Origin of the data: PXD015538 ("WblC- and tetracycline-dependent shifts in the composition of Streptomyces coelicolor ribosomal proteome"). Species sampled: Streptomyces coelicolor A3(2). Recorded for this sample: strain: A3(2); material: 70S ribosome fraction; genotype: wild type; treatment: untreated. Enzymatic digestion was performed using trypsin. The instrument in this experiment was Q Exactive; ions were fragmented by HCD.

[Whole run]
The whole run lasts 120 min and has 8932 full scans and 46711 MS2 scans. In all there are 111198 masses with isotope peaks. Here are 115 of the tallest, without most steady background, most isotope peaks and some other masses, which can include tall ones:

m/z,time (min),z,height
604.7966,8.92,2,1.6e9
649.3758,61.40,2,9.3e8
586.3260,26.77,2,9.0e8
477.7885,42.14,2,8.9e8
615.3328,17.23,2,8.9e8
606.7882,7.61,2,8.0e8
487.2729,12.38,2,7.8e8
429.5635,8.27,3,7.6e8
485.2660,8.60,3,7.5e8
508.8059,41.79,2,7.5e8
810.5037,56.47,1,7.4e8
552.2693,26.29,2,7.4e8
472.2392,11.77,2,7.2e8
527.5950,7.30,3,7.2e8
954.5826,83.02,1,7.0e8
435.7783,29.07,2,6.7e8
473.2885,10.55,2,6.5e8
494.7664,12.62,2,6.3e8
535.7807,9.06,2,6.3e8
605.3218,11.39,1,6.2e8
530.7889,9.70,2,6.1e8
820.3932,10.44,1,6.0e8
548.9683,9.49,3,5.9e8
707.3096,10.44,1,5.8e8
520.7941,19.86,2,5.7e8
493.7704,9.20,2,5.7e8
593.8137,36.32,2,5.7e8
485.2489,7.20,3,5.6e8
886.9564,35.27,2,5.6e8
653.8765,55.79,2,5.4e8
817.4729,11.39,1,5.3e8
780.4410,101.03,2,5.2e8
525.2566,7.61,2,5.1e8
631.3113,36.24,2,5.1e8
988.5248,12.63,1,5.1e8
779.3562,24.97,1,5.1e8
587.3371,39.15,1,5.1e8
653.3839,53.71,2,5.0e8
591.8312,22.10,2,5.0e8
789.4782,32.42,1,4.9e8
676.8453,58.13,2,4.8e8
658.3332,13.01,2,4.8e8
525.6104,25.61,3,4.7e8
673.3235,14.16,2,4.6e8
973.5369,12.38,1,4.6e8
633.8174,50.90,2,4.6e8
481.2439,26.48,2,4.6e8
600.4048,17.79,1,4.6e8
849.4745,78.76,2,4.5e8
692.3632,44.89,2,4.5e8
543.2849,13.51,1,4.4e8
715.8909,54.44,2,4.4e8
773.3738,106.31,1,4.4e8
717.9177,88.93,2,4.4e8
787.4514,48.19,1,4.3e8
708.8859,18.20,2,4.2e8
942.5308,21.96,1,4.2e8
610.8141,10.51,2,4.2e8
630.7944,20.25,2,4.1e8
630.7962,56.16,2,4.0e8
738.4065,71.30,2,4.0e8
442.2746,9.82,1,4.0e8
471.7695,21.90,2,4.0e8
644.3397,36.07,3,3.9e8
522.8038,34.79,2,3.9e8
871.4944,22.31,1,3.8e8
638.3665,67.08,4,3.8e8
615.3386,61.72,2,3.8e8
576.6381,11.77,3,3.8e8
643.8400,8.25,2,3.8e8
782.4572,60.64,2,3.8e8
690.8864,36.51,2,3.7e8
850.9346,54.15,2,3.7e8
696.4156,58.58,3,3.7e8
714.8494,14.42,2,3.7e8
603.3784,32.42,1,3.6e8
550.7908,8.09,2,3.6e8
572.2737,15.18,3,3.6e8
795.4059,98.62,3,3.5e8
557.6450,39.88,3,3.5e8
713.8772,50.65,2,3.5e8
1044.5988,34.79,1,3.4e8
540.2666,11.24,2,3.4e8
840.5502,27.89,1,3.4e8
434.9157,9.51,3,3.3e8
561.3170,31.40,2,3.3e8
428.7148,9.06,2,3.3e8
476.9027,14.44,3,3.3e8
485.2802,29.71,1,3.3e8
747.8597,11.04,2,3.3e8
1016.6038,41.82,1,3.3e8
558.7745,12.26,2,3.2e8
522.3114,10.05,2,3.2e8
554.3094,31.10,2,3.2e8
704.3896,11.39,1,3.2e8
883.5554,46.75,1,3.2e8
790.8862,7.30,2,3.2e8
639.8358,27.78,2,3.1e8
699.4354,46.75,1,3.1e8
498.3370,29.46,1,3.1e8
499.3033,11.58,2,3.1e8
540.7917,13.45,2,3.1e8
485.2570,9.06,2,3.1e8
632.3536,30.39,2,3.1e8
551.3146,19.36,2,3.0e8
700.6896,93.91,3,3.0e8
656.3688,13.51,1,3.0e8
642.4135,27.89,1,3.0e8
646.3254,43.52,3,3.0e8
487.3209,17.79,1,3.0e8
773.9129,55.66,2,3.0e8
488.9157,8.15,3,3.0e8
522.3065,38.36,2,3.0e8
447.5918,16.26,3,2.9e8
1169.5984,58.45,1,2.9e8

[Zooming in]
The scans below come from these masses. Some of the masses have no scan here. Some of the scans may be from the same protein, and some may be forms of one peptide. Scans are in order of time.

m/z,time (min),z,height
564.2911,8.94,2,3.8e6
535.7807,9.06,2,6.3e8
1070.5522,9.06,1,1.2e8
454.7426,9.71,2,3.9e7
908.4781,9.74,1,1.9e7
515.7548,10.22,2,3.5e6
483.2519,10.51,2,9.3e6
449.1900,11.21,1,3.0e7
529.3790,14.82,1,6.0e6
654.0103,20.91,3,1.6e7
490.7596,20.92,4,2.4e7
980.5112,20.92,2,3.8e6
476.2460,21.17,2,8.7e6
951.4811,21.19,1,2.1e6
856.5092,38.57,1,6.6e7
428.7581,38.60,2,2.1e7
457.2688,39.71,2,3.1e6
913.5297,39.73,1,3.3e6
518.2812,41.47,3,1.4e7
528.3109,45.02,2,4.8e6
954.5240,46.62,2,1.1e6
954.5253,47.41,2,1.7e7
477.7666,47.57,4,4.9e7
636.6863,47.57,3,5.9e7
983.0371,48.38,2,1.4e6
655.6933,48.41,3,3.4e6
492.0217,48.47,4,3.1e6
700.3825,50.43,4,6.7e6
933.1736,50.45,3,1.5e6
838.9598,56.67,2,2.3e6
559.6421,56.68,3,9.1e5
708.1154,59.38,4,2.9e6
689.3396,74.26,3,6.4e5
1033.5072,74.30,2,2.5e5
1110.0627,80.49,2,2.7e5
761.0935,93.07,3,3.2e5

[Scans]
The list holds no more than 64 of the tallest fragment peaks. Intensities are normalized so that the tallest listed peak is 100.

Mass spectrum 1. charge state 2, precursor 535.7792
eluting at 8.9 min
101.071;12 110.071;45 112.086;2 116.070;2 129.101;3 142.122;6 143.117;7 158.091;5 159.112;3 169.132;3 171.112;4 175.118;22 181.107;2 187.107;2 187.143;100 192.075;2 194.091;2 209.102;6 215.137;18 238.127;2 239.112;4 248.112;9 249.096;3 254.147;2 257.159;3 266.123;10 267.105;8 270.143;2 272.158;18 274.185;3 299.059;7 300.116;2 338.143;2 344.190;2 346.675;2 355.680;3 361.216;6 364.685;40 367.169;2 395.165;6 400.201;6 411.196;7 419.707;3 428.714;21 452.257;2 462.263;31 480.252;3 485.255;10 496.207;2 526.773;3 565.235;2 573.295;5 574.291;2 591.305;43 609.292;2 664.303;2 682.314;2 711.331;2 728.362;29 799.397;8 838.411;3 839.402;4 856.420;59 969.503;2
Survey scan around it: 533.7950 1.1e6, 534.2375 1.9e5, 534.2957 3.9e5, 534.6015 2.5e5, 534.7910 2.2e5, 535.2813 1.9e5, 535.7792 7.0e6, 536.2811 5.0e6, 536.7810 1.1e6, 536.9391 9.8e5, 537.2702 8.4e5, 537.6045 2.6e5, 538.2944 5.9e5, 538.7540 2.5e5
Assignment: TLGAHETSVR
ID confidence: secure, 99%
From: Large ribosomal subunit protein bL9 (rplI, Q9X8U5)
Peak identities: 110.071 imm. H; 112.086 imm. R-NH3; 143.117 internal LG-CO; 158.091 y1-NH3+; 159.112 internal SV-CO; 171.112 internal LG; 175.118 y1+; 181.107 internal AH-CO; 187.107 internal SV; 187.143 a2+; 209.102 internal AH; 215.137 b2+; 239.112 internal HE-CO; 249.096 internal HE-H2O; 254.147 b3-H2O+; 257.159 y2-NH3+; 266.123 internal GAH; 267.105 internal HE; 272.158 b3+; 274.185 y2+; 338.143 internal AHE; 344.190 y3-NH3+; 361.216 y3+; 364.685 y6++; 395.165 internal GAHE; 400.201 y7++; 419.707 y8-H2O++; 428.714 y8++; 452.257 a5+; 462.263 y4+; 480.252 b5+; 485.255 y9++; 526.773 prec-H2O++; 573.295 y5-H2O+; 591.305 y5+; 609.292 b6+; 711.331 y6-NH3+; 728.362 y6+; 799.397 y7+; 838.411 y8-H2O+; 856.420 y8+; 969.503 y9+

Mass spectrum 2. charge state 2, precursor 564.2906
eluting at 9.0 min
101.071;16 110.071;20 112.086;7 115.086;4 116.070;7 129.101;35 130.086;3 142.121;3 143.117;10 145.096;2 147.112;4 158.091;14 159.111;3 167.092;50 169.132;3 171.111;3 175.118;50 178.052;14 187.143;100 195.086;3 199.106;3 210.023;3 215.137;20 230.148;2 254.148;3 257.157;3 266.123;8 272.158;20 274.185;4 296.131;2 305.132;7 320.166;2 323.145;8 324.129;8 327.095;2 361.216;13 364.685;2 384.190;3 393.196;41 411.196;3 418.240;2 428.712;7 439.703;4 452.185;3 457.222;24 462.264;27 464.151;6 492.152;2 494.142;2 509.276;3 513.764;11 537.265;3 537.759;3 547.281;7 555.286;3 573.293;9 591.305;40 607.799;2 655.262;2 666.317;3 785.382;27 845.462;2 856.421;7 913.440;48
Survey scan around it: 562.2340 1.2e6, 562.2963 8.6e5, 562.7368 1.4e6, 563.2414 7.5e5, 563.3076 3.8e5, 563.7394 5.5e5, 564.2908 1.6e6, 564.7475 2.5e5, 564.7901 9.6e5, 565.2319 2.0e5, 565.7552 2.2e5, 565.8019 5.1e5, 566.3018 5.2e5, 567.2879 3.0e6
Relative to scan 1, the neutral mass is about 57.02 Da heavier. Recurring here: scan 1's b2+, b3+, y1+, y2+, y3+, y4+ and y5+. Shifted by that mass, divided by the ion's charge: scan 1's b6+ to 666.317, y6+ to 785.382, y6++ to 393.196, y7+ to 856.421, y7++ to 428.712.
Assignment: TLGAH[+57.0215]ETSVR
ID confidence: favoured, 75%
Competing matches: anything else [outside chance, 25%]
From: Large ribosomal subunit protein bL9 (rplI, Q9X8U5), if the peptide is right
Peak identities: 110.071 imm. H; 112.086 imm. R-NH3; 143.117 internal LG-CO; 158.091 y1-NH3+; 171.111 internal LG; 175.118 y1+; 187.143 a2+; 215.137 b2+; 254.148 b3-H2O+; 257.157 y2-NH3+; 266.123 internal AH[+57.0215]; 272.158 b3+; 274.185 y2+; 296.131 internal H[+57.0215]E-CO; 323.145 internal GAH[+57.0215]; 324.129 internal H[+57.0215]E; 361.216 y3+; 384.190 b7++; 393.196 y6++; 428.712 y7++; 452.185 internal GAH[+57.0215]E; 457.222 y8++; 462.264 y4+; 513.764 y9++; 555.286 prec-H2O++; 573.293 y5-H2O+; 591.305 y5+; 666.317 b6+; 785.382 y6+; 856.421 y7+; 913.440 y8+

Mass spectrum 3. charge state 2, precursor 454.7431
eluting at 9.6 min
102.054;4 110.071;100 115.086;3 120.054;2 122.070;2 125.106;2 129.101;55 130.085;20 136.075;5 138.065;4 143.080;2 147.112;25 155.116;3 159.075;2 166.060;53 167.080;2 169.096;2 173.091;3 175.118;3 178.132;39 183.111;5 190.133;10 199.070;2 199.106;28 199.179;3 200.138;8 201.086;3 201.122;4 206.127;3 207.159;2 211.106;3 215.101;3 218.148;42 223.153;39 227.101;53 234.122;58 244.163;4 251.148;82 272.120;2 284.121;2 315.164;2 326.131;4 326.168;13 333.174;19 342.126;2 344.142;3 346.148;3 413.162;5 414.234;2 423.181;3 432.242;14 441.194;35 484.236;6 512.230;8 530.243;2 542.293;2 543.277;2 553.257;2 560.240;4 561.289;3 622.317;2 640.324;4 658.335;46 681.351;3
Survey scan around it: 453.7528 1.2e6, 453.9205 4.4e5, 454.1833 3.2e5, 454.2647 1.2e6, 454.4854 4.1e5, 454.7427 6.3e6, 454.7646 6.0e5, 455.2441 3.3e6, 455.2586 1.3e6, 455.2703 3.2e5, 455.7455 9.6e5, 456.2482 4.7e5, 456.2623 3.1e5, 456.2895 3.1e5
Assignment: LHPEVDAK
ID confidence: secure, 99%
From: Large ribosomal subunit protein bL9 (rplI, Q9X8U5)
Peak identities: 102.054 imm. E; 110.071 imm. H; 129.101 y1-H2O+; 130.085 y1-NH3+; 147.112 y1+; 199.106 internal PE-CO; 200.138 y2-H2O+; 201.122 y2-NH3+; 215.101 internal VD; 218.148 y2+; 223.153 a2+; 227.101 internal PE; 251.148 b2+; 315.164 y3-H2O+; 326.131 internal EVD-H2O; 326.168 internal PEV; 333.174 y3+; 344.142 internal EVD; 414.234 y4-H2O+; 432.242 y4+; 441.194 internal PEVD; 512.230 internal PEVDA; 543.277 y5-H2O+; 561.289 y5+; 640.324 y6-H2O+; 658.335 y6+

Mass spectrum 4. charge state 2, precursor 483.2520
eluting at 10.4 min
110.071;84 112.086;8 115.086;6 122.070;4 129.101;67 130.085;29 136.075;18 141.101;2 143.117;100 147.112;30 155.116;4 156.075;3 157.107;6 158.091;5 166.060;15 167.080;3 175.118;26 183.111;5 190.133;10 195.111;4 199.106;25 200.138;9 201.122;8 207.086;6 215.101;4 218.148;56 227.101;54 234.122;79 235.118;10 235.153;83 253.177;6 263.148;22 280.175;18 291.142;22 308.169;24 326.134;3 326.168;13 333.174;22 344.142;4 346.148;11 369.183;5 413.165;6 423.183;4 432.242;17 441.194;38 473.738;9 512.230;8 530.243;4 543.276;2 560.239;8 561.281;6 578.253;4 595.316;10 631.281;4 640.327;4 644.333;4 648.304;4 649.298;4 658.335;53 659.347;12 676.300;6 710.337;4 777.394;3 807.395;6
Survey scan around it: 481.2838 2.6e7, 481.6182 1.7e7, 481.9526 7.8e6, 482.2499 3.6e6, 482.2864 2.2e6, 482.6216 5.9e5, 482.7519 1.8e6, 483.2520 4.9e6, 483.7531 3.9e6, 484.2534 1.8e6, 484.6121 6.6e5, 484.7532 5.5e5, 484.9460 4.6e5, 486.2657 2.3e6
Against scan 3, the neutral mass is about 57.02 Da heavier. The peaks in common include that scan's y1+, y2+, y3+, y4+, y5+ and y6+. Shifted by that mass: scan 3's b2+ to 308.169.
Assignment: [+57.0215]-LHPEVDAK
ID confidence: uncertain, 55%
Competing matches: LH[+57.0215]PEVDAK [outside chance, 20%]; anything else [outside chance, 25%]
From: Large ribosomal subunit protein bL9 (rplI, Q9X8U5), if the peptide is right
Peak identities, assuming the first: 110.071 imm. H; 129.101 y1-H2O+; 130.085 y1-NH3+; 143.117 a1+; 147.112 y1+; 199.106 internal PE-CO; 200.138 y2-H2O+; 201.122 y2-NH3+; 215.101 internal VD; 218.148 y2+; 227.101 internal PE; 235.118 internal HP; 280.175 a2+; 308.169 b2+; 326.134 internal EVD-H2O; 326.168 internal PEV; 333.174 y3+; 344.142 internal EVD; 432.242 y4+; 441.194 internal PEVD; 512.230 internal PEVDA; 543.276 y5-H2O+; 561.281 y5+; 640.327 y6-H2O+; 658.335 y6+

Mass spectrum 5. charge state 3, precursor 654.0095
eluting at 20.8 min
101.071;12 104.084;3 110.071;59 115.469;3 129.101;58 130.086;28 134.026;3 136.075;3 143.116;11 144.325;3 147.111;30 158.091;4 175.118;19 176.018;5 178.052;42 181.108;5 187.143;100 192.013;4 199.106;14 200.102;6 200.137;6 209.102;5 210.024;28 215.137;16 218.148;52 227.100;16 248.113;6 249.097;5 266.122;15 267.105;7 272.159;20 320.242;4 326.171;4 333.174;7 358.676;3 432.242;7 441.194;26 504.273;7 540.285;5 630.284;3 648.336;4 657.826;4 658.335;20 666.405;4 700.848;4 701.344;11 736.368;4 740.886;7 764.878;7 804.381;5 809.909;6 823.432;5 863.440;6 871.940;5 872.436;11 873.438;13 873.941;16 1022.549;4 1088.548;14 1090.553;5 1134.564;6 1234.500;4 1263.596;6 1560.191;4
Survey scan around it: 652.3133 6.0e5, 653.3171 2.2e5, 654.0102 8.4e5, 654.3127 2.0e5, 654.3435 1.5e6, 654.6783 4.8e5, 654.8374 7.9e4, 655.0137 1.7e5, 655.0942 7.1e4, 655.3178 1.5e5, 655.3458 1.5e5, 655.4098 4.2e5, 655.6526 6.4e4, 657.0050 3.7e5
Against scan 1, this peptide measures about 889.46 Da heavier. Shared peaks include scan 1's b2+ and b3+. Shifted by that mass, divided by the ion's charge: scan 1's y8++ to 873.438 (y16++ here).
Assignment: TLGAHETSVRLHPEVDAK
ID confidence: probable, 90%
From: Large ribosomal subunit protein bL9 (rplI, Q9X8U5)
Peak identities: 110.071 imm. H; 129.101 y1-H2O+; 130.086 y1-NH3+; 147.111 y1+; 181.108 internal AH-CO; 187.143 a2+; 199.106 internal PE-CO; 200.137 y2-H2O+; 209.102 internal AH; 215.137 b2+; 218.148 y2+; 227.100 internal PE; 249.097 internal HE-H2O; 266.122 internal GAH; 267.105 internal HE; 272.159 b3+; 326.171 internal PEV; 333.174 y3+; 432.242 y4+; 441.194 internal PEVD; 648.336 prec-NH3+++; 658.335 y6+; 740.886 y13++; 871.940 b16++; 873.438 y16++; 873.941 y16++ M+1

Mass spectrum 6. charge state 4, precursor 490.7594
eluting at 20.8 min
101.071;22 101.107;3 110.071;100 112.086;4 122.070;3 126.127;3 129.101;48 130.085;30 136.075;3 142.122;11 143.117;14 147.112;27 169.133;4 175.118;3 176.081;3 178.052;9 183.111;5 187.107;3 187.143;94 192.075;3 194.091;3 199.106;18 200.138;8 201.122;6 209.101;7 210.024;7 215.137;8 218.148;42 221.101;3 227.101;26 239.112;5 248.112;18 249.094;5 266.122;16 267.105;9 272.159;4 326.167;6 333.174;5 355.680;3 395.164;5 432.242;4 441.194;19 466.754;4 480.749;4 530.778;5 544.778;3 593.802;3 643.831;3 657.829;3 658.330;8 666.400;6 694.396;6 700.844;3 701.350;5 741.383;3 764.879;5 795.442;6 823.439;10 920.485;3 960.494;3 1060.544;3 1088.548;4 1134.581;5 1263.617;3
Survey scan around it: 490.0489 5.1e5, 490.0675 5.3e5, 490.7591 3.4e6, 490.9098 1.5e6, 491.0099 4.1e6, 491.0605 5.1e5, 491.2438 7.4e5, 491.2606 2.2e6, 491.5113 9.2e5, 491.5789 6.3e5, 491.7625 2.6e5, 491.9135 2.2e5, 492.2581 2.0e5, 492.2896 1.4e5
The same neutral mass as scan 5, at another charge and at about the same time. The peaks in common include scan 5's b2+, b3+, y1+, y2+, y3+, y4+ and y6+.
Assignment: TLGAHETSVRLHPEVDAK
ID confidence: probable, 90%
From: Large ribosomal subunit protein bL9 (rplI, Q9X8U5)
Peak identities: 101.107 imm. K; 110.071 imm. H; 112.086 imm. R-NH3; 129.101 y1-H2O+; 130.085 y1-NH3+; 147.112 y1+; 187.107 internal SV; 187.143 a2+; 199.106 internal PE-CO; 200.138 y2-H2O+; 201.122 y2-NH3+; 209.101 internal AH; 215.137 b2+; 218.148 y2+; 227.101 internal PE; 239.112 internal HE-CO; 266.122 internal GAH; 267.105 internal HE; 272.159 b3+; 326.167 internal PEV; 333.174 y3+; 395.164 internal GAHE; 432.242 y4+; 441.194 internal PEVD; 658.330 y6+

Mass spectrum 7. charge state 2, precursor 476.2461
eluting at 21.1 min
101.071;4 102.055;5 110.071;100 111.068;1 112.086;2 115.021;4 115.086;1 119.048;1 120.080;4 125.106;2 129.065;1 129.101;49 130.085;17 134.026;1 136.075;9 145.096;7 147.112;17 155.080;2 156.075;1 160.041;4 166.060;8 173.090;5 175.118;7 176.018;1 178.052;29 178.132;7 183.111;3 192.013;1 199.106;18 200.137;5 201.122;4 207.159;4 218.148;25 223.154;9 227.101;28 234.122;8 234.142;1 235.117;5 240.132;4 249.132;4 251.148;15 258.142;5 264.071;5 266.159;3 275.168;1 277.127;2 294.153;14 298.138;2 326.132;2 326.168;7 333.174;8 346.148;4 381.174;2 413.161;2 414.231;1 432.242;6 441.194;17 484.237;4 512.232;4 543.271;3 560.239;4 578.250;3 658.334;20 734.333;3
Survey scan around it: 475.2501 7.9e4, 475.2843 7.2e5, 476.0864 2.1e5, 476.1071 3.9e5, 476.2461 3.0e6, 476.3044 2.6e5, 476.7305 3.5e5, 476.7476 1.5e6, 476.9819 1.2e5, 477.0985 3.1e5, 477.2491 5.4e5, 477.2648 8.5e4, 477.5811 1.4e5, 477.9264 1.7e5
Compared with scan 3, the neutral mass is about 43.01 Da heavier. Recurring here: that scan's y1+, y2+, y3+, y4+ and y6+. Moved by the same mass: that scan's b2+ to 294.153.
Assignment: [+43.0058]-LHPEVDAK
ID confidence: probable, 90%
From: Large ribosomal subunit protein bL9 (rplI, Q9X8U5)
Peak identities: 102.055 imm. E; 110.071 imm. H; 129.101 a1+; 130.085 y1-NH3+; 147.112 y1+; 199.106 internal PE-CO; 200.137 y2-H2O+; 201.122 y2-NH3+; 218.148 y2+; 227.101 internal PE; 235.117 internal HP; 266.159 a2+; 294.153 b2+; 326.168 internal PEV; 333.174 y3+; 414.231 y4-H2O+; 432.242 y4+; 441.194 internal PEVD; 512.232 internal PEVDA; 543.271 y5-H2O+; 658.334 y6+; 734.333 b6+

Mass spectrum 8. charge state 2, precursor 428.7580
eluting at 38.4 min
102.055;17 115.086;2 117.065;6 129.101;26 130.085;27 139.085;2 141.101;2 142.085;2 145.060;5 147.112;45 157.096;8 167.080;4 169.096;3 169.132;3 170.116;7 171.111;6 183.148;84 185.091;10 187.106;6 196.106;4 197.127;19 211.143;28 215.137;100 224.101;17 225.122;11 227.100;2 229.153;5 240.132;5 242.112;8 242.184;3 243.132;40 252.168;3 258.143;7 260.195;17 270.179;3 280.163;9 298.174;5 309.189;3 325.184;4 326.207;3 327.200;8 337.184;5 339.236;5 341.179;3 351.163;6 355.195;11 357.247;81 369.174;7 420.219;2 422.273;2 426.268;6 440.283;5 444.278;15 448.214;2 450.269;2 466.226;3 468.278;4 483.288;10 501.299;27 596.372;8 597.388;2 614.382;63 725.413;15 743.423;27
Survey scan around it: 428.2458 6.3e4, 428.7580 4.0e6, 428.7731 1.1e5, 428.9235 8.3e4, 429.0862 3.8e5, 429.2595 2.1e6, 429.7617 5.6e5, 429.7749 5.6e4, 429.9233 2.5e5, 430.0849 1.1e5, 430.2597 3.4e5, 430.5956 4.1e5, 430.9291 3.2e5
Assignment: IELGSPIK
ID confidence: secure, 99%
From: Large ribosomal subunit protein bL9 (rplI, Q9X8U5)
Peak identities: 102.055 imm. E; 117.065 internal GS-CO; 129.101 y1-H2O+; 130.085 y1-NH3+; 145.060 internal GS; 147.112 y1+; 157.096 internal SP-CO; 167.080 internal SP-H2O; 171.111 internal LG; 183.148 internal PI-CO; 185.091 internal SP; 211.143 internal PI; 215.137 a2+; 224.101 internal GSP-H2O; 225.122 b2-H2O+; 240.132 internal LGS-H2O; 242.112 internal GSP; 242.184 y2-H2O+; 243.132 b2+; 258.143 internal LGS; 260.195 y2+; 280.163 internal SPI-H2O; 298.174 internal SPI; 339.236 y3-H2O+; 355.195 internal LGSP; 357.247 y3+; 426.268 y4-H2O+; 444.278 y4+; 483.288 y5-H2O+; 501.299 y5+; 596.372 y6-H2O+; 614.382 y6+; 725.413 y7-H2O+; 743.423 y7+

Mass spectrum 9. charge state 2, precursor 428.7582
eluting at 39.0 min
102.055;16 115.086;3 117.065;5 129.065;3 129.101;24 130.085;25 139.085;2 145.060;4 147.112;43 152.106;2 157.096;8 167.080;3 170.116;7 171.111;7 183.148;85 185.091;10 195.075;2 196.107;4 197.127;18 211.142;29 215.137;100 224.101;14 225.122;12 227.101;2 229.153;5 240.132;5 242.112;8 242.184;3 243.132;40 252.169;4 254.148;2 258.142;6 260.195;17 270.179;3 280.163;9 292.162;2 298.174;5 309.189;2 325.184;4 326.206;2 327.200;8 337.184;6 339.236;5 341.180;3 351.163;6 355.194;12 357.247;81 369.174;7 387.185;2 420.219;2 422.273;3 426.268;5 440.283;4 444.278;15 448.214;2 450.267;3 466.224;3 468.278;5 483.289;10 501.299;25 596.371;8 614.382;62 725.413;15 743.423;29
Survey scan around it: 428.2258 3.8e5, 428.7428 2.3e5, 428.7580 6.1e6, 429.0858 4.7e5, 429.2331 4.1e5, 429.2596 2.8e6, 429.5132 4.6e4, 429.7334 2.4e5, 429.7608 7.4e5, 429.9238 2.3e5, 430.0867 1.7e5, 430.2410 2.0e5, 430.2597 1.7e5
The same precursor as scan 8. The peaks in common include scan 8's b2+, y1+, y2+, y3+, y4+, y5+, y6+ and y7+.
Assignment: IELGSPIK
ID confidence: secure, 99%
From: Large ribosomal subunit protein bL9 (rplI, Q9X8U5)
Peak identities: 102.055 imm. E; 117.065 internal GS-CO; 129.101 y1-H2O+; 130.085 y1-NH3+; 145.060 internal GS; 147.112 y1+; 157.096 internal SP-CO; 167.080 internal SP-H2O; 171.111 internal LG; 183.148 internal PI-CO; 185.091 internal SP; 211.142 internal PI; 215.137 a2+; 224.101 internal GSP-H2O; 225.122 b2-H2O+; 240.132 internal LGS-H2O; 242.112 internal GSP; 242.184 y2-H2O+; 243.132 b2+; 258.142 internal LGS; 260.195 y2+; 280.163 internal SPI-H2O; 298.174 internal SPI; 339.236 y3-H2O+; 355.194 internal LGSP; 357.247 y3+; 387.185 internal ELGS; 426.268 y4-H2O+; 444.278 y4+; 483.289 y5-H2O+; 501.299 y5+; 596.371 y6-H2O+; 614.382 y6+; 725.413 y7-H2O+; 743.423 y7+

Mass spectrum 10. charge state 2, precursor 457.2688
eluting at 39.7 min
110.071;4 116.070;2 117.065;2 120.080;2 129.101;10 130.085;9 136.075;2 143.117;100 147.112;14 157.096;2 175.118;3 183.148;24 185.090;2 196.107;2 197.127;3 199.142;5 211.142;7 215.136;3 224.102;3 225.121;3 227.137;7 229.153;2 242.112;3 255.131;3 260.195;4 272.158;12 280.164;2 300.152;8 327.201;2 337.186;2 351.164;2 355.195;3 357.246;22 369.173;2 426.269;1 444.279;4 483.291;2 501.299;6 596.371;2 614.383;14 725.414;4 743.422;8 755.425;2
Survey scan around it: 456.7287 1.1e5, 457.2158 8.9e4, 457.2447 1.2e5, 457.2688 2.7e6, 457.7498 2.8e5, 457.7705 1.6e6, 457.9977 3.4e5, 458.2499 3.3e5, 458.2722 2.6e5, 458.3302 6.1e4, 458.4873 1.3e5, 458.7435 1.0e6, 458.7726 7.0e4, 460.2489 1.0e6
Compared with scan 9, this peptide measures about 57.02 Da heavier. Recurring here: scan 9's y1+, y2+, y3+, y4+, y5+, y6+ and y7+. Moved by the same mass: scan 9's b2+ to 300.152.
Assignment: [+57.0215]-IELGSPIK
ID confidence: probable, 85%
Competing matches: anything else [outside chance, 15%]
From: Large ribosomal subunit protein bL9 (rplI, Q9X8U5)
Peak identities: 129.101 y1-H2O+; 130.085 y1-NH3+; 143.117 a1+; 147.112 y1+; 157.096 internal SP-CO; 183.148 internal PI-CO; 185.090 internal SP; 211.142 internal PI; 224.102 internal GSP-H2O; 242.112 internal GSP; 260.195 y2+; 272.158 a2+; 300.152 b2+; 355.195 internal LGSP; 357.246 y3+; 426.269 y4-H2O+; 444.279 y4+; 483.291 y5-H2O+; 501.299 y5+; 596.371 y6-H2O+; 614.383 y6+; 725.414 y7-H2O+; 743.422 y7+

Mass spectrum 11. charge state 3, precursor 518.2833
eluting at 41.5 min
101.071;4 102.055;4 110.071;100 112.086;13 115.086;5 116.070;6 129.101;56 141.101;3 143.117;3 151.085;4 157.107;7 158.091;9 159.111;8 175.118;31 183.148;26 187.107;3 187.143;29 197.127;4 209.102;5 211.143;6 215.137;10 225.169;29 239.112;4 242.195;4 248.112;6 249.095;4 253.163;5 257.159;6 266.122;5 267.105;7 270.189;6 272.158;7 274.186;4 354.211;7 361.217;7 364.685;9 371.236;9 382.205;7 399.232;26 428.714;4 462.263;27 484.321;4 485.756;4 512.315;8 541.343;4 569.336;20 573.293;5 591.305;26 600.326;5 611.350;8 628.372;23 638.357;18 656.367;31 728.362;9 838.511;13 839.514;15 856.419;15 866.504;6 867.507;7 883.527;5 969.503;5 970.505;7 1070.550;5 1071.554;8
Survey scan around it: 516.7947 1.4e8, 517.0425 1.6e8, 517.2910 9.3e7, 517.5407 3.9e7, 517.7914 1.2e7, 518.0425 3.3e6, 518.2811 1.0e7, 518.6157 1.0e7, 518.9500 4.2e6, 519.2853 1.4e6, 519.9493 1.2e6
Compared with scan 1, the neutral mass is about 482.28 Da heavier. Recurring here: that scan's y3+, y4+, y5+, y6+, y6++, y8+, y8++ and y9+.
Assignment: GSPIKTLGAHETSVR
ID confidence: secure, 99%
From: Large ribosomal subunit protein bL9 (rplI, Q9X8U5)
Peak identities: 102.055 imm. E; 110.071 imm. H; 112.086 imm. R-NH3; 157.107 y1-H2O+; 158.091 y1-NH3+; 175.118 y1+; 257.159 y2-NH3+; 266.122 internal GAH; 272.158 internal TLG; 274.186 y2+; 361.217 y3+; 364.685 y6++; 428.714 y8++; 462.263 y4+; 573.293 y5-H2O+; 591.305 y5+; 656.367 y12++; 728.362 y6+; 856.419 y8+; 969.503 y9+; 1070.550 y10+

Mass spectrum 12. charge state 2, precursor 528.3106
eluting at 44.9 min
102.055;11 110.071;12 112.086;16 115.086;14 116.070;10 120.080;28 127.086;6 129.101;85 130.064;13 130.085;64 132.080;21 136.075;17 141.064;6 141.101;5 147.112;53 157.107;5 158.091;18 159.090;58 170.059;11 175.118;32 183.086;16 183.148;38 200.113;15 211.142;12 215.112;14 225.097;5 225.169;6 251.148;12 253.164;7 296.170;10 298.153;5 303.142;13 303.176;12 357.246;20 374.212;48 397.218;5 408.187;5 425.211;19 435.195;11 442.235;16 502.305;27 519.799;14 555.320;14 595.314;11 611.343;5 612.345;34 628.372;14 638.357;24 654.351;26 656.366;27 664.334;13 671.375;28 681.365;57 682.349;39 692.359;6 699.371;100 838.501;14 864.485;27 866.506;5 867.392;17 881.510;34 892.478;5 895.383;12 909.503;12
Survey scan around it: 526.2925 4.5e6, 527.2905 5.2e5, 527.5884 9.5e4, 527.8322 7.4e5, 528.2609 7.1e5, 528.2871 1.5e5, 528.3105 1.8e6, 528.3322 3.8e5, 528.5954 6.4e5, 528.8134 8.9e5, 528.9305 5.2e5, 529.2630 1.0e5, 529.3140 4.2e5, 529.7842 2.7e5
Relative to scan 10, the neutral mass is about 142.08 Da heavier. Shared peaks include scan 10's y1+ and y3+. Shifted by that mass: scan 10's b2+ to 442.235 (b3+ here).
Assignment: [+43.0058]-RIELGSPIK
ID confidence: probable, 85%
Competing matches: anything else [outside chance, 15%]
From: Large ribosomal subunit protein bL9 (rplI, Q9X8U5)
Peak identities: 102.055 imm. E; 112.086 imm. R-NH3; 129.101 y1-H2O+; 130.085 y1-NH3+; 147.112 y1+; 200.113 b1+; 296.170 b2-NH3+; 357.246 y3+; 425.211 b3-NH3+; 442.235 b3+; 519.799 prec-NH3++; 555.320 b4+; 595.314 b5-NH3+; 612.345 b5+; 671.375 a6+; 681.365 b6-H2O+; 682.349 b6-NH3+; 699.371 b6+; 838.501 y8-H2O+; 881.510 a8+; 892.478 b8-NH3+; 909.503 b8+

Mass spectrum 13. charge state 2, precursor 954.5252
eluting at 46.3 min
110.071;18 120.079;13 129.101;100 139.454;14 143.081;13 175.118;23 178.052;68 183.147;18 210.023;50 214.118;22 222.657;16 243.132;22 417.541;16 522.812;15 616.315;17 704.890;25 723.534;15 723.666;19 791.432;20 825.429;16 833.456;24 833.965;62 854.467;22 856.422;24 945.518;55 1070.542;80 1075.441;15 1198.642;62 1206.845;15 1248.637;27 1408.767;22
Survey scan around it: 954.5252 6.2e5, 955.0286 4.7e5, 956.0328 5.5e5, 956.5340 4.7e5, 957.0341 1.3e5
Against scan 11, this peptide measures about 355.21 Da heavier. The peaks in common include scan 11's y1+, y8+ and y10+.
Assignment: IELGSPIKTLGAHETSVR
ID confidence: probable, 90%
From: Large ribosomal subunit protein bL9 (rplI, Q9X8U5)
Peak identities: 110.071 imm. H; 175.118 y1+; 243.132 b2+; 704.890 y13++; 833.456 y16++; 856.422 y8+; 945.518 prec-H2O++; 1070.542 y10+; 1198.642 y11+; 1408.767 y13+

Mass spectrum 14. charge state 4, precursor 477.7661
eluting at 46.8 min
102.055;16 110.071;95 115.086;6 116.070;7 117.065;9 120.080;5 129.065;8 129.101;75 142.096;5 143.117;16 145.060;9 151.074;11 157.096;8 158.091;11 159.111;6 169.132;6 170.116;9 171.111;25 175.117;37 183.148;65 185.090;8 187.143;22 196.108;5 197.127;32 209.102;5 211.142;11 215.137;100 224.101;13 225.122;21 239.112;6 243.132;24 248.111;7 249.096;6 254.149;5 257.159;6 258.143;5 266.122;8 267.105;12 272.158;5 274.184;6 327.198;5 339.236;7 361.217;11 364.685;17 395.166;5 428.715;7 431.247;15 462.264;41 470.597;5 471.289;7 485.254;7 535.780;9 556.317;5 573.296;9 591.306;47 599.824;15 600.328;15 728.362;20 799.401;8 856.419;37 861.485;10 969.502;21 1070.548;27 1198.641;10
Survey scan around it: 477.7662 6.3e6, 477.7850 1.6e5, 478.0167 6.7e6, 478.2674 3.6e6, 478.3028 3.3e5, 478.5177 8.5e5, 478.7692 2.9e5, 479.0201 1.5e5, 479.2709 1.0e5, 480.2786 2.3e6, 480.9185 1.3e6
Same neutral mass as scan 13, in a different charge state and at about the same time. Recurring here: that scan's b2+, y1+, y8+, y10+ and y11+.
Assignment: IELGSPIKTLGAHETSVR
ID confidence: secure, 99%
From: Large ribosomal subunit protein bL9 (rplI, Q9X8U5)
Peak identities: 102.055 imm. E; 110.071 imm. H; 117.065 internal GS-CO; 129.065 internal GA; 143.117 internal LG-CO; 145.060 internal GS; 157.096 internal SP-CO; 158.091 y1-NH3+; 171.111 internal LG; 175.117 y1+; 183.148 internal PI-CO; 185.090 internal SP; 209.102 internal AH; 211.142 internal PI; 215.137 a2+; 225.122 b2-H2O+; 239.112 internal HE-CO; 243.132 b2+; 249.096 internal HE-H2O; 254.149 internal TLG-H2O; 257.159 y2-NH3+; 258.143 internal LGS; 266.122 internal GAH; 267.105 internal HE; 272.158 internal TLG; 274.184 y2+; 339.236 internal PIK; 361.217 y3+; 364.685 y6++; 395.166 internal GAHE; 428.715 y8++; 462.264 y4+; 485.254 y9++; 535.780 y10++; 573.296 y5-H2O+; 591.306 y5+; 599.824 y11++; 600.328 y11++ M+1; 728.362 y6+; 799.401 y7+; 856.419 y8+; 969.502 y9+; 1070.548 y10+; 1198.641 y11+

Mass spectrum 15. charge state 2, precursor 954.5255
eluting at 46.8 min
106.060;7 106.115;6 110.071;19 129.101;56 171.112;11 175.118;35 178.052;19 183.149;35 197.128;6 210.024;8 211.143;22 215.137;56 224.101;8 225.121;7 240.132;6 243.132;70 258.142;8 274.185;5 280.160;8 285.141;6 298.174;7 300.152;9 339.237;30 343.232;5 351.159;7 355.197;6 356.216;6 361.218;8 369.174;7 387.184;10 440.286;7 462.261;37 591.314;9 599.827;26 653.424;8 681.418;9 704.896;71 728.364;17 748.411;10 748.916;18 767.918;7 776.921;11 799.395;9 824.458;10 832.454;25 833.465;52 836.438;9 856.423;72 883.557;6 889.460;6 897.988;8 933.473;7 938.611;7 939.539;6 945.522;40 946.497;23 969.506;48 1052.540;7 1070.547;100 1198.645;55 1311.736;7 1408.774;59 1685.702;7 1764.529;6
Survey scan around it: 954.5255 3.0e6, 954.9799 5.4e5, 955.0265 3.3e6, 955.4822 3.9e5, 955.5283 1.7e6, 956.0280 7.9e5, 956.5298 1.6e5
The same precursor as scan 13. Shared peaks include scan 13's b2+, y1+, y8+, y10+, y11+, y13+, y13++ and y16++.
Assignment: IELGSPIKTLGAHETSVR
ID confidence: secure, 99%
From: Large ribosomal subunit protein bL9 (rplI, Q9X8U5)
Peak identities: 110.071 imm. H; 171.112 internal LG; 175.118 y1+; 183.149 internal PI-CO; 211.143 internal PI; 215.137 a2+; 225.121 b2-H2O+; 240.132 internal LGS-H2O; 243.132 b2+; 258.142 internal LGS; 274.185 y2+; 298.174 internal SPI; 300.152 internal ELG; 339.237 internal PIK; 343.232 internal IKT; 355.197 internal LGSP; 356.216 b3+; 361.218 y3+; 387.184 internal ELGS; 440.286 internal PIKT; 462.261 y4+; 591.314 y5+; 599.827 y11++; 704.896 y13++; 728.364 y6+; 748.411 y14++; 767.918 y15-H2O++; 776.921 y15++; 799.395 y7+; 824.458 y16-H2O++; 833.465 y16++; 856.423 y8+; 889.460 y17-NH3++; 897.988 y17++; 939.539 b9+; 945.522 prec-H2O++; 969.506 y9+; 1052.540 y10-H2O+; 1070.547 y10+; 1198.645 y11+; 1311.736 y12+; 1408.774 y13+

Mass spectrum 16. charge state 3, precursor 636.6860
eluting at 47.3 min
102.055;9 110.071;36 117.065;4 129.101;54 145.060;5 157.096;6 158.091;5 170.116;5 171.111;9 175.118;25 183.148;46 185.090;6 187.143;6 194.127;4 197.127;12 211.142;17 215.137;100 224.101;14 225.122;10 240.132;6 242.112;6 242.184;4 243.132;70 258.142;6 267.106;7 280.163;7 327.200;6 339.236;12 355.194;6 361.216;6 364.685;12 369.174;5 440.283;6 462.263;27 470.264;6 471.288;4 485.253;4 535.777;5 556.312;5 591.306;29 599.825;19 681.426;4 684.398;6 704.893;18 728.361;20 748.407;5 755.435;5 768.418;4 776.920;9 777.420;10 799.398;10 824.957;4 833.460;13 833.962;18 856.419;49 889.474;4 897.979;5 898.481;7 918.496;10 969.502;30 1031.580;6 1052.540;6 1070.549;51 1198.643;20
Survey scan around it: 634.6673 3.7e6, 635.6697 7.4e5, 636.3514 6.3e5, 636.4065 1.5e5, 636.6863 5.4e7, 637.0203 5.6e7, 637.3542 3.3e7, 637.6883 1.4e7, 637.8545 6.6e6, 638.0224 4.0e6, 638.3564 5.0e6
Same neutral mass as scan 15, in a different charge state and at about the same time. The peaks in common include scan 15's y10+, y11+, y11++, y13++, y14++, y15++, y16++ and y17++.
Assignment: IELGSPIKTLGAHETSVR
ID confidence: secure, 99%
From: Large ribosomal subunit protein bL9 (rplI, Q9X8U5)
Peak identities: 102.055 imm. E; 110.071 imm. H; 117.065 internal GS-CO; 145.060 internal GS; 157.096 internal SP-CO; 158.091 y1-NH3+; 171.111 internal LG; 175.118 y1+; 183.148 internal PI-CO; 185.090 internal SP; 211.142 internal PI; 215.137 a2+; 224.101 internal GSP-H2O; 225.122 b2-H2O+; 240.132 internal LGS-H2O; 242.112 internal GSP; 242.184 internal IK; 243.132 b2+; 258.142 internal LGS; 267.106 internal HE; 339.236 internal PIK; 355.194 internal LGSP; 361.216 y3+; 364.685 y6++; 440.283 internal PIKT; 462.263 y4+; 485.253 y9++; 535.777 y10++; 591.306 y5+; 599.825 y11++; 704.893 y13++; 728.361 y6+; 748.407 y14++; 776.920 y15++; 777.420 y15++ M+1; 799.398 y7+; 833.460 y16++; 833.962 y16++ M+1; 856.419 y8+; 889.474 y17-NH3++; 897.979 y17++; 898.481 y17++ M+1; 969.502 y9+; 1052.540 y10-H2O+; 1070.549 y10+; 1198.643 y11+

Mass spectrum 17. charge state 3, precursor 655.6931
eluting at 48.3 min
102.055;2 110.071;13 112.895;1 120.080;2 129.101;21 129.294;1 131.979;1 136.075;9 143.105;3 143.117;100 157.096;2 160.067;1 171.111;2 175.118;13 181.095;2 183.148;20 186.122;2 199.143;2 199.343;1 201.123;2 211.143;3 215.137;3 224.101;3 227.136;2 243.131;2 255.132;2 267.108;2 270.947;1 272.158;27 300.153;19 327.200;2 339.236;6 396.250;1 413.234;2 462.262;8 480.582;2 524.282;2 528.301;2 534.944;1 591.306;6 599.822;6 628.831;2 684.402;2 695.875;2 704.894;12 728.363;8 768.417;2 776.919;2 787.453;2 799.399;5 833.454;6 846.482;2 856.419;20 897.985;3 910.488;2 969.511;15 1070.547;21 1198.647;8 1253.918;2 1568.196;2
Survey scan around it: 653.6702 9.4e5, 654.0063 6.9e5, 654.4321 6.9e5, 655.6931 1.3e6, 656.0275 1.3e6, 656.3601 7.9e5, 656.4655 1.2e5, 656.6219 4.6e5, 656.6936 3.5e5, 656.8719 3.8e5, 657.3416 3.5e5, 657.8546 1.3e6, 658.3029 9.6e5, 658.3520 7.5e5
Compared with scan 15, this peptide measures about 57.02 Da heavier. Shared peaks include scan 15's y9+, y10+, y11+, y11++, y13++, y15++, y16++ and y17++. Moved by the same mass: that scan's b2+ to 300.153, b3+ to 413.234.
Assignment: [+57.0215]-IELGSPIKTLGAHETSVR
ID confidence: probable, 85%
Competing matches: anything else [outside chance, 15%]
From: Large ribosomal subunit protein bL9 (rplI, Q9X8U5)
Peak identities: 102.055 imm. E; 110.071 imm. H; 143.117 a1+; 171.111 b1+; 175.118 y1+; 183.148 internal PI-CO; 211.143 internal PI; 215.137 internal TL; 243.131 internal EL; 267.108 internal HE; 272.158 a2+; 300.153 b2+; 339.236 internal PIK; 413.234 b3+; 462.262 y4+; 591.306 y5+; 599.822 y11++; 704.894 y13++; 728.363 y6+; 776.919 y15++; 799.399 y7+; 833.454 y16++; 856.419 y8+; 897.985 y17++; 969.511 y9+; 1070.547 y10+; 1198.647 y11+

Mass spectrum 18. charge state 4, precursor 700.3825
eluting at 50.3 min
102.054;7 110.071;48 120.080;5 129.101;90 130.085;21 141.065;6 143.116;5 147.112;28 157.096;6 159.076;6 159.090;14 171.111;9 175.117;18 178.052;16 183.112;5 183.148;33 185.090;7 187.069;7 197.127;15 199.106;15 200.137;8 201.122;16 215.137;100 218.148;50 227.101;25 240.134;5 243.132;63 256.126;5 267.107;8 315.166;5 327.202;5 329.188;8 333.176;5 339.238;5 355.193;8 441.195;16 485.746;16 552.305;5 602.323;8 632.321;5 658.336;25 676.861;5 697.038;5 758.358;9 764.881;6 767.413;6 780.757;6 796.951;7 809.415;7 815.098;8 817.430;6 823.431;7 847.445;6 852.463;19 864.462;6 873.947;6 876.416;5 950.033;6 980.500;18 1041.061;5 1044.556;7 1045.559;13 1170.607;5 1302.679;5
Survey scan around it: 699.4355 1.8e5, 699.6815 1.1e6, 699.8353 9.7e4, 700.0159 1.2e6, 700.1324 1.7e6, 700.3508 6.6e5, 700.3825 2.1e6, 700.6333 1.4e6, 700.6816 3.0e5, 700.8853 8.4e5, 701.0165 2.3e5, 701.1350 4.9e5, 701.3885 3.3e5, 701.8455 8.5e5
Assignment: IELGSPIKTLGAHETSVRLHPEVDAK as its M+1 isotope
ID confidence: probable, 90%
From: Large ribosomal subunit protein bL9 (rplI, Q9X8U5)
Peak identities: 102.054 imm. E; 110.071 imm. H; 129.101 y1-H2O+; 130.085 y1-NH3+; 143.116 internal LG-CO; 147.112 y1+; 157.096 internal SP-CO; 159.076 internal DA-CO; 171.111 internal LG; 185.090 internal SP; 187.069 internal DA; 199.106 internal PE-CO; 200.137 y2-H2O+; 201.122 y2-NH3+; 215.137 a2+; 218.148 y2+; 227.101 internal PE; 243.132 b2+; 267.107 internal HE; 315.166 y3-H2O+; 333.176 y3+; 339.238 internal PIK; 355.193 internal LGSP; 441.195 internal PEVD; 658.336 y6+; 809.415 y14++; 852.463 y24+++; 980.500 y18++; 1044.556 y19++

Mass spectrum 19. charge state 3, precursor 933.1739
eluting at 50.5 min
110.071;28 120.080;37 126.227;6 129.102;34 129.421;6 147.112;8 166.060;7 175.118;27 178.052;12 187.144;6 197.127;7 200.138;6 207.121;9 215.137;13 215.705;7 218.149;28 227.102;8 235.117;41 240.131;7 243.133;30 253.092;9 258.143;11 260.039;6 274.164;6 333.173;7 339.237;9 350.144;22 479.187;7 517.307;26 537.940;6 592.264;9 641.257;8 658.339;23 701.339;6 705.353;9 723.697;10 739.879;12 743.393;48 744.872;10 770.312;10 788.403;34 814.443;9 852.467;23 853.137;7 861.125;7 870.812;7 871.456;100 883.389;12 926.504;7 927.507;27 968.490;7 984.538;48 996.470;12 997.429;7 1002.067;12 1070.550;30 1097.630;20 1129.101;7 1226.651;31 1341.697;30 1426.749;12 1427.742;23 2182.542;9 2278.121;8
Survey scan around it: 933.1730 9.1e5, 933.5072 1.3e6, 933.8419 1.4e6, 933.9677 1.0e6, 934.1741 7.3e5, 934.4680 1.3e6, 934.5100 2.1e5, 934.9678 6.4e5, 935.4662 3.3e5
Against scan 6, this peptide measures about 837.49 Da heavier. Shared peaks include scan 6's y1+, y2+, y3+ and y6+.
Assignment: IELGSPIKTLGAHETSVRLHPEVDAK
ID confidence: uncertain, 60%
Competing matches: anything else [uncertain, 40%]
From: Large ribosomal subunit protein bL9 (rplI, Q9X8U5), if the peptide is right
Peak identities: 110.071 imm. H; 129.102 y1-H2O+; 147.112 y1+; 200.138 y2-H2O+; 215.137 a2+; 218.149 y2+; 243.133 b2+; 333.173 y3+; 658.339 y6+; 852.467 y24+++; 927.507 prec-NH3+++; 1002.067 b19++

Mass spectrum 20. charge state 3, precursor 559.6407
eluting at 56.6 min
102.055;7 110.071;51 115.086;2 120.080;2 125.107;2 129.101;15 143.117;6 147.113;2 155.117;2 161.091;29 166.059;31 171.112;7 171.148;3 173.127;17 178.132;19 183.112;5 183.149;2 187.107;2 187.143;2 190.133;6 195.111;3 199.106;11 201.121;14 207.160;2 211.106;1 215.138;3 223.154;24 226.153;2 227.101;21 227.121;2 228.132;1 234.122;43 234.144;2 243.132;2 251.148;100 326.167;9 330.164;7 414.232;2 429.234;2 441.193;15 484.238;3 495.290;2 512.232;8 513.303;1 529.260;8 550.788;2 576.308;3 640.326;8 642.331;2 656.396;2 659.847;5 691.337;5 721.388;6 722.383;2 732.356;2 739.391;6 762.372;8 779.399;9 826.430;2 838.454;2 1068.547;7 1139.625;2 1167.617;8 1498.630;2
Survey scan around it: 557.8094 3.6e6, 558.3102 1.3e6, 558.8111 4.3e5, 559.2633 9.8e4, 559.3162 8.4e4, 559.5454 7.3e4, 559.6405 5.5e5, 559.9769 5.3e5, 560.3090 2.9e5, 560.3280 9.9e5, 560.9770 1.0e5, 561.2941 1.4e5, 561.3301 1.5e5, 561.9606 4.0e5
Assignment: LHPEVDAKVSIEVVAA
ID confidence: probable, 90%
From: Large ribosomal subunit protein bL9 (rplI, Q9X8U5)
Peak identities: 102.055 imm. E; 110.071 imm. H; 161.091 y2+; 223.154 a2+; 251.148 b2+; 326.167 internal PEV; 330.164 internal SIE; 414.232 internal VDAK; 429.234 internal VSIE; 441.193 internal PEVD; 512.232 internal PEVDA; 576.308 b5+; 640.326 internal PEVDAK; 659.847 b12++; 691.337 b6+; 762.372 b7+

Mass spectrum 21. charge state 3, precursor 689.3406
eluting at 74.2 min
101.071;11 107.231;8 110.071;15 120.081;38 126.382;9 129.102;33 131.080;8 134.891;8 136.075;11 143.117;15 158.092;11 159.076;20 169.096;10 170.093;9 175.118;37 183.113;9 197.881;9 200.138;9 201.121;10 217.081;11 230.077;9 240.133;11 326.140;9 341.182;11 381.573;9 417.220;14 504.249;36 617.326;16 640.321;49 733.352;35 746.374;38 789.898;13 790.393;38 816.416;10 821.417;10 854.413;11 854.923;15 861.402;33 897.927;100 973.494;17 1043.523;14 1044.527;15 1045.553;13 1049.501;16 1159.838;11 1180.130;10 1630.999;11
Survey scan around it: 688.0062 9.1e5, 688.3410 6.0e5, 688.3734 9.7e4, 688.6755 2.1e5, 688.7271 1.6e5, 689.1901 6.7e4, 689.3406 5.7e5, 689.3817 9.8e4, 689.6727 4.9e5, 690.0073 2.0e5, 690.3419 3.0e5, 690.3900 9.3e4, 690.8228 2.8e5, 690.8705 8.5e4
Assignment: TGISELADRYVDELSGGQR
ID confidence: secure, 99%
From: Iron-siderophore uptake system ATP-binding component (SCO1785, Q9S215)
Peak identities: 101.071 imm. Q; 131.080 a2+; 136.075 imm. Y; 158.092 y1-NH3+; 159.076 b2+; 175.118 y1+; 183.113 internal IS-H2O; 201.121 internal IS; 217.081 internal SE; 341.182 b4-H2O+; 417.220 y4+; 504.249 y5+; 640.321 y11++; 733.352 y13++; 746.374 y7+; 789.898 y14++; 854.413 y15++; 861.402 y8+; 897.927 y16++

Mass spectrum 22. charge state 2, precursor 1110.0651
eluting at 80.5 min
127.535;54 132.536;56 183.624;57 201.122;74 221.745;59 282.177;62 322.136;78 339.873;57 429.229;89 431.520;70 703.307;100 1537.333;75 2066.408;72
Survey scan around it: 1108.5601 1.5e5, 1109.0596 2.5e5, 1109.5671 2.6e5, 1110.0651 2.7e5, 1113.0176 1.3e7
Assignment: LSVEIPDNSFTVIVGPNAC[+57.0215]GK as its M+2 isotope
ID confidence: uncertain, 60%
Competing matches: anything else [uncertain, 40%]
From: Iron-siderophore uptake system ATP-binding component (SCO1785, Q9S215), if the peptide is right
Peak identities: 201.122 b2+; 282.177 b3-H2O+; 429.229 b4+; 703.307 y7+

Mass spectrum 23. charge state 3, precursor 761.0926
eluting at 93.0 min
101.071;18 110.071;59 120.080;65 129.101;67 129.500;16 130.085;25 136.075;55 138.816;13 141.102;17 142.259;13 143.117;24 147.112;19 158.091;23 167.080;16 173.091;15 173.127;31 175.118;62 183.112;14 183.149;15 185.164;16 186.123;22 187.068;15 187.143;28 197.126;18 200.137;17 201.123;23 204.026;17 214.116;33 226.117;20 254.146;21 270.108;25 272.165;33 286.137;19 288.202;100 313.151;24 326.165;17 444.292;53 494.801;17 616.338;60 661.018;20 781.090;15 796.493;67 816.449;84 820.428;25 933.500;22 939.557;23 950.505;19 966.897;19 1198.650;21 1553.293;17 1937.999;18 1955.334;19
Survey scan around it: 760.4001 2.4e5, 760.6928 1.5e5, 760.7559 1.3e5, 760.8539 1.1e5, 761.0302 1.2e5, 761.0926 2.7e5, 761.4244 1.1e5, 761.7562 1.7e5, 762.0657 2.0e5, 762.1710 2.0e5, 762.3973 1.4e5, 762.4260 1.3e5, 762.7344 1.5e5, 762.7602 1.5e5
Assignment: TLGLLPQSSIAPDGITVGDLVGR as its M+2 isotope
ID confidence: favoured, 75%
Competing matches: anything else [outside chance, 25%]
From: Iron-siderophore uptake system ATP-binding component (SCO1785, Q9S215), if the peptide is right
Peak identities: 101.071 imm. Q; 158.091 y1-NH3+; 175.118 y1+; 187.143 a2+; 197.126 b2-H2O+; 254.146 b3-H2O+; 270.108 internal PDG; 272.165 b3+; 286.137 internal DGI; 313.151 internal PQS; 444.292 y4+; 616.338 y6+; 816.449 y8+; 1198.650 y12+

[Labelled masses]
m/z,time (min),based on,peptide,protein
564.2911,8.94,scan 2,TLGAH[+57.0215]ETSVR (uncertain),"rplI, if the peptide is right"
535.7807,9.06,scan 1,TLGAHETSVR,rplI
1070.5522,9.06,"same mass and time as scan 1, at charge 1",TLGAHETSVR,rplI
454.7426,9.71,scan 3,LHPEVDAK,rplI
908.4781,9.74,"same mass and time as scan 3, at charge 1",LHPEVDAK,rplI
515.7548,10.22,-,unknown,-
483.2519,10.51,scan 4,[+57.0215]-LHPEVDAK (uncertain),"rplI, if the peptide is right"
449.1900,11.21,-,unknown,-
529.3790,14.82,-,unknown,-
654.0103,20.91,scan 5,TLGAHETSVRLHPEVDAK,rplI
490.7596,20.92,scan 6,TLGAHETSVRLHPEVDAK,rplI
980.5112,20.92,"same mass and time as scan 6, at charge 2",TLGAHETSVRLHPEVDAK,rplI
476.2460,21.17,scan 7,[+43.0058]-LHPEVDAK,rplI
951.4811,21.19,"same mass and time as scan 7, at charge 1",[+43.0058]-LHPEVDAK,rplI
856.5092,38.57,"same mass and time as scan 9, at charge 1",IELGSPIK,rplI
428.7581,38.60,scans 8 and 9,IELGSPIK,rplI
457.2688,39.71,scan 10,[+57.0215]-IELGSPIK,rplI
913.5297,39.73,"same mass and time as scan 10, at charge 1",[+57.0215]-IELGSPIK,rplI
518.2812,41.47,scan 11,GSPIKTLGAHETSVR,rplI
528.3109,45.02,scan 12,[+43.0058]-RIELGSPIK,rplI
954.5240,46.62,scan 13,IELGSPIKTLGAHETSVR,rplI
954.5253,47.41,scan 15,IELGSPIKTLGAHETSVR,rplI
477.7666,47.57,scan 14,IELGSPIKTLGAHETSVR,rplI
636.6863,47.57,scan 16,IELGSPIKTLGAHETSVR,rplI
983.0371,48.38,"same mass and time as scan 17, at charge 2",[+57.0215]-IELGSPIKTLGAHETSVR,rplI
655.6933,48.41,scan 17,[+57.0215]-IELGSPIKTLGAHETSVR,rplI
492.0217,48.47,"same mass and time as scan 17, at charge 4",[+57.0215]-IELGSPIKTLGAHETSVR,rplI
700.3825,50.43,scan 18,IELGSPIKTLGAHETSVRLHPEVDAK as its M+1 isotope,rplI
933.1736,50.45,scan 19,IELGSPIKTLGAHETSVRLHPEVDAK (uncertain),"rplI, if the peptide is right"
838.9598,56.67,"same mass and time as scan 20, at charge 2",LHPEVDAKVSIEVVAA,rplI
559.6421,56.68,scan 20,LHPEVDAKVSIEVVAA,rplI
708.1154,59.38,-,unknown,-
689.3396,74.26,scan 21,TGISELADRYVDELSGGQR,Iron-siderophore uptake system ATP-binding component (Q9S215)
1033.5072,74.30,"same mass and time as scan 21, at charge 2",TGISELADRYVDELSGGQR,Iron-siderophore uptake system ATP-binding component (Q9S215)
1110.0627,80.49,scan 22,LSVEIPDNSFTVIVGPNAC[+57.0215]GK as its M+2 isotope (uncertain),"Iron-siderophore uptake system ATP-binding component (Q9S215), if the peptide is right"
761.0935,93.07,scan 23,TLGLLPQSSIAPDGITVGDLVGR as its M+2 isotope (uncertain),"Iron-siderophore uptake system ATP-binding component (Q9S215), if the peptide is right"

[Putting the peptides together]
- Scans 1, 3, 5, 6, 7, 8, 9, 10, 11, 12, 13, 14, 15, 16, 17, 18 and 20: 9 peptides of Large ribosomal subunit protein bL9 (rplI, Q9X8U5). These scans cover residues 114-148 of its 148 residues. Scans 2, 4 and 19 may belong here too.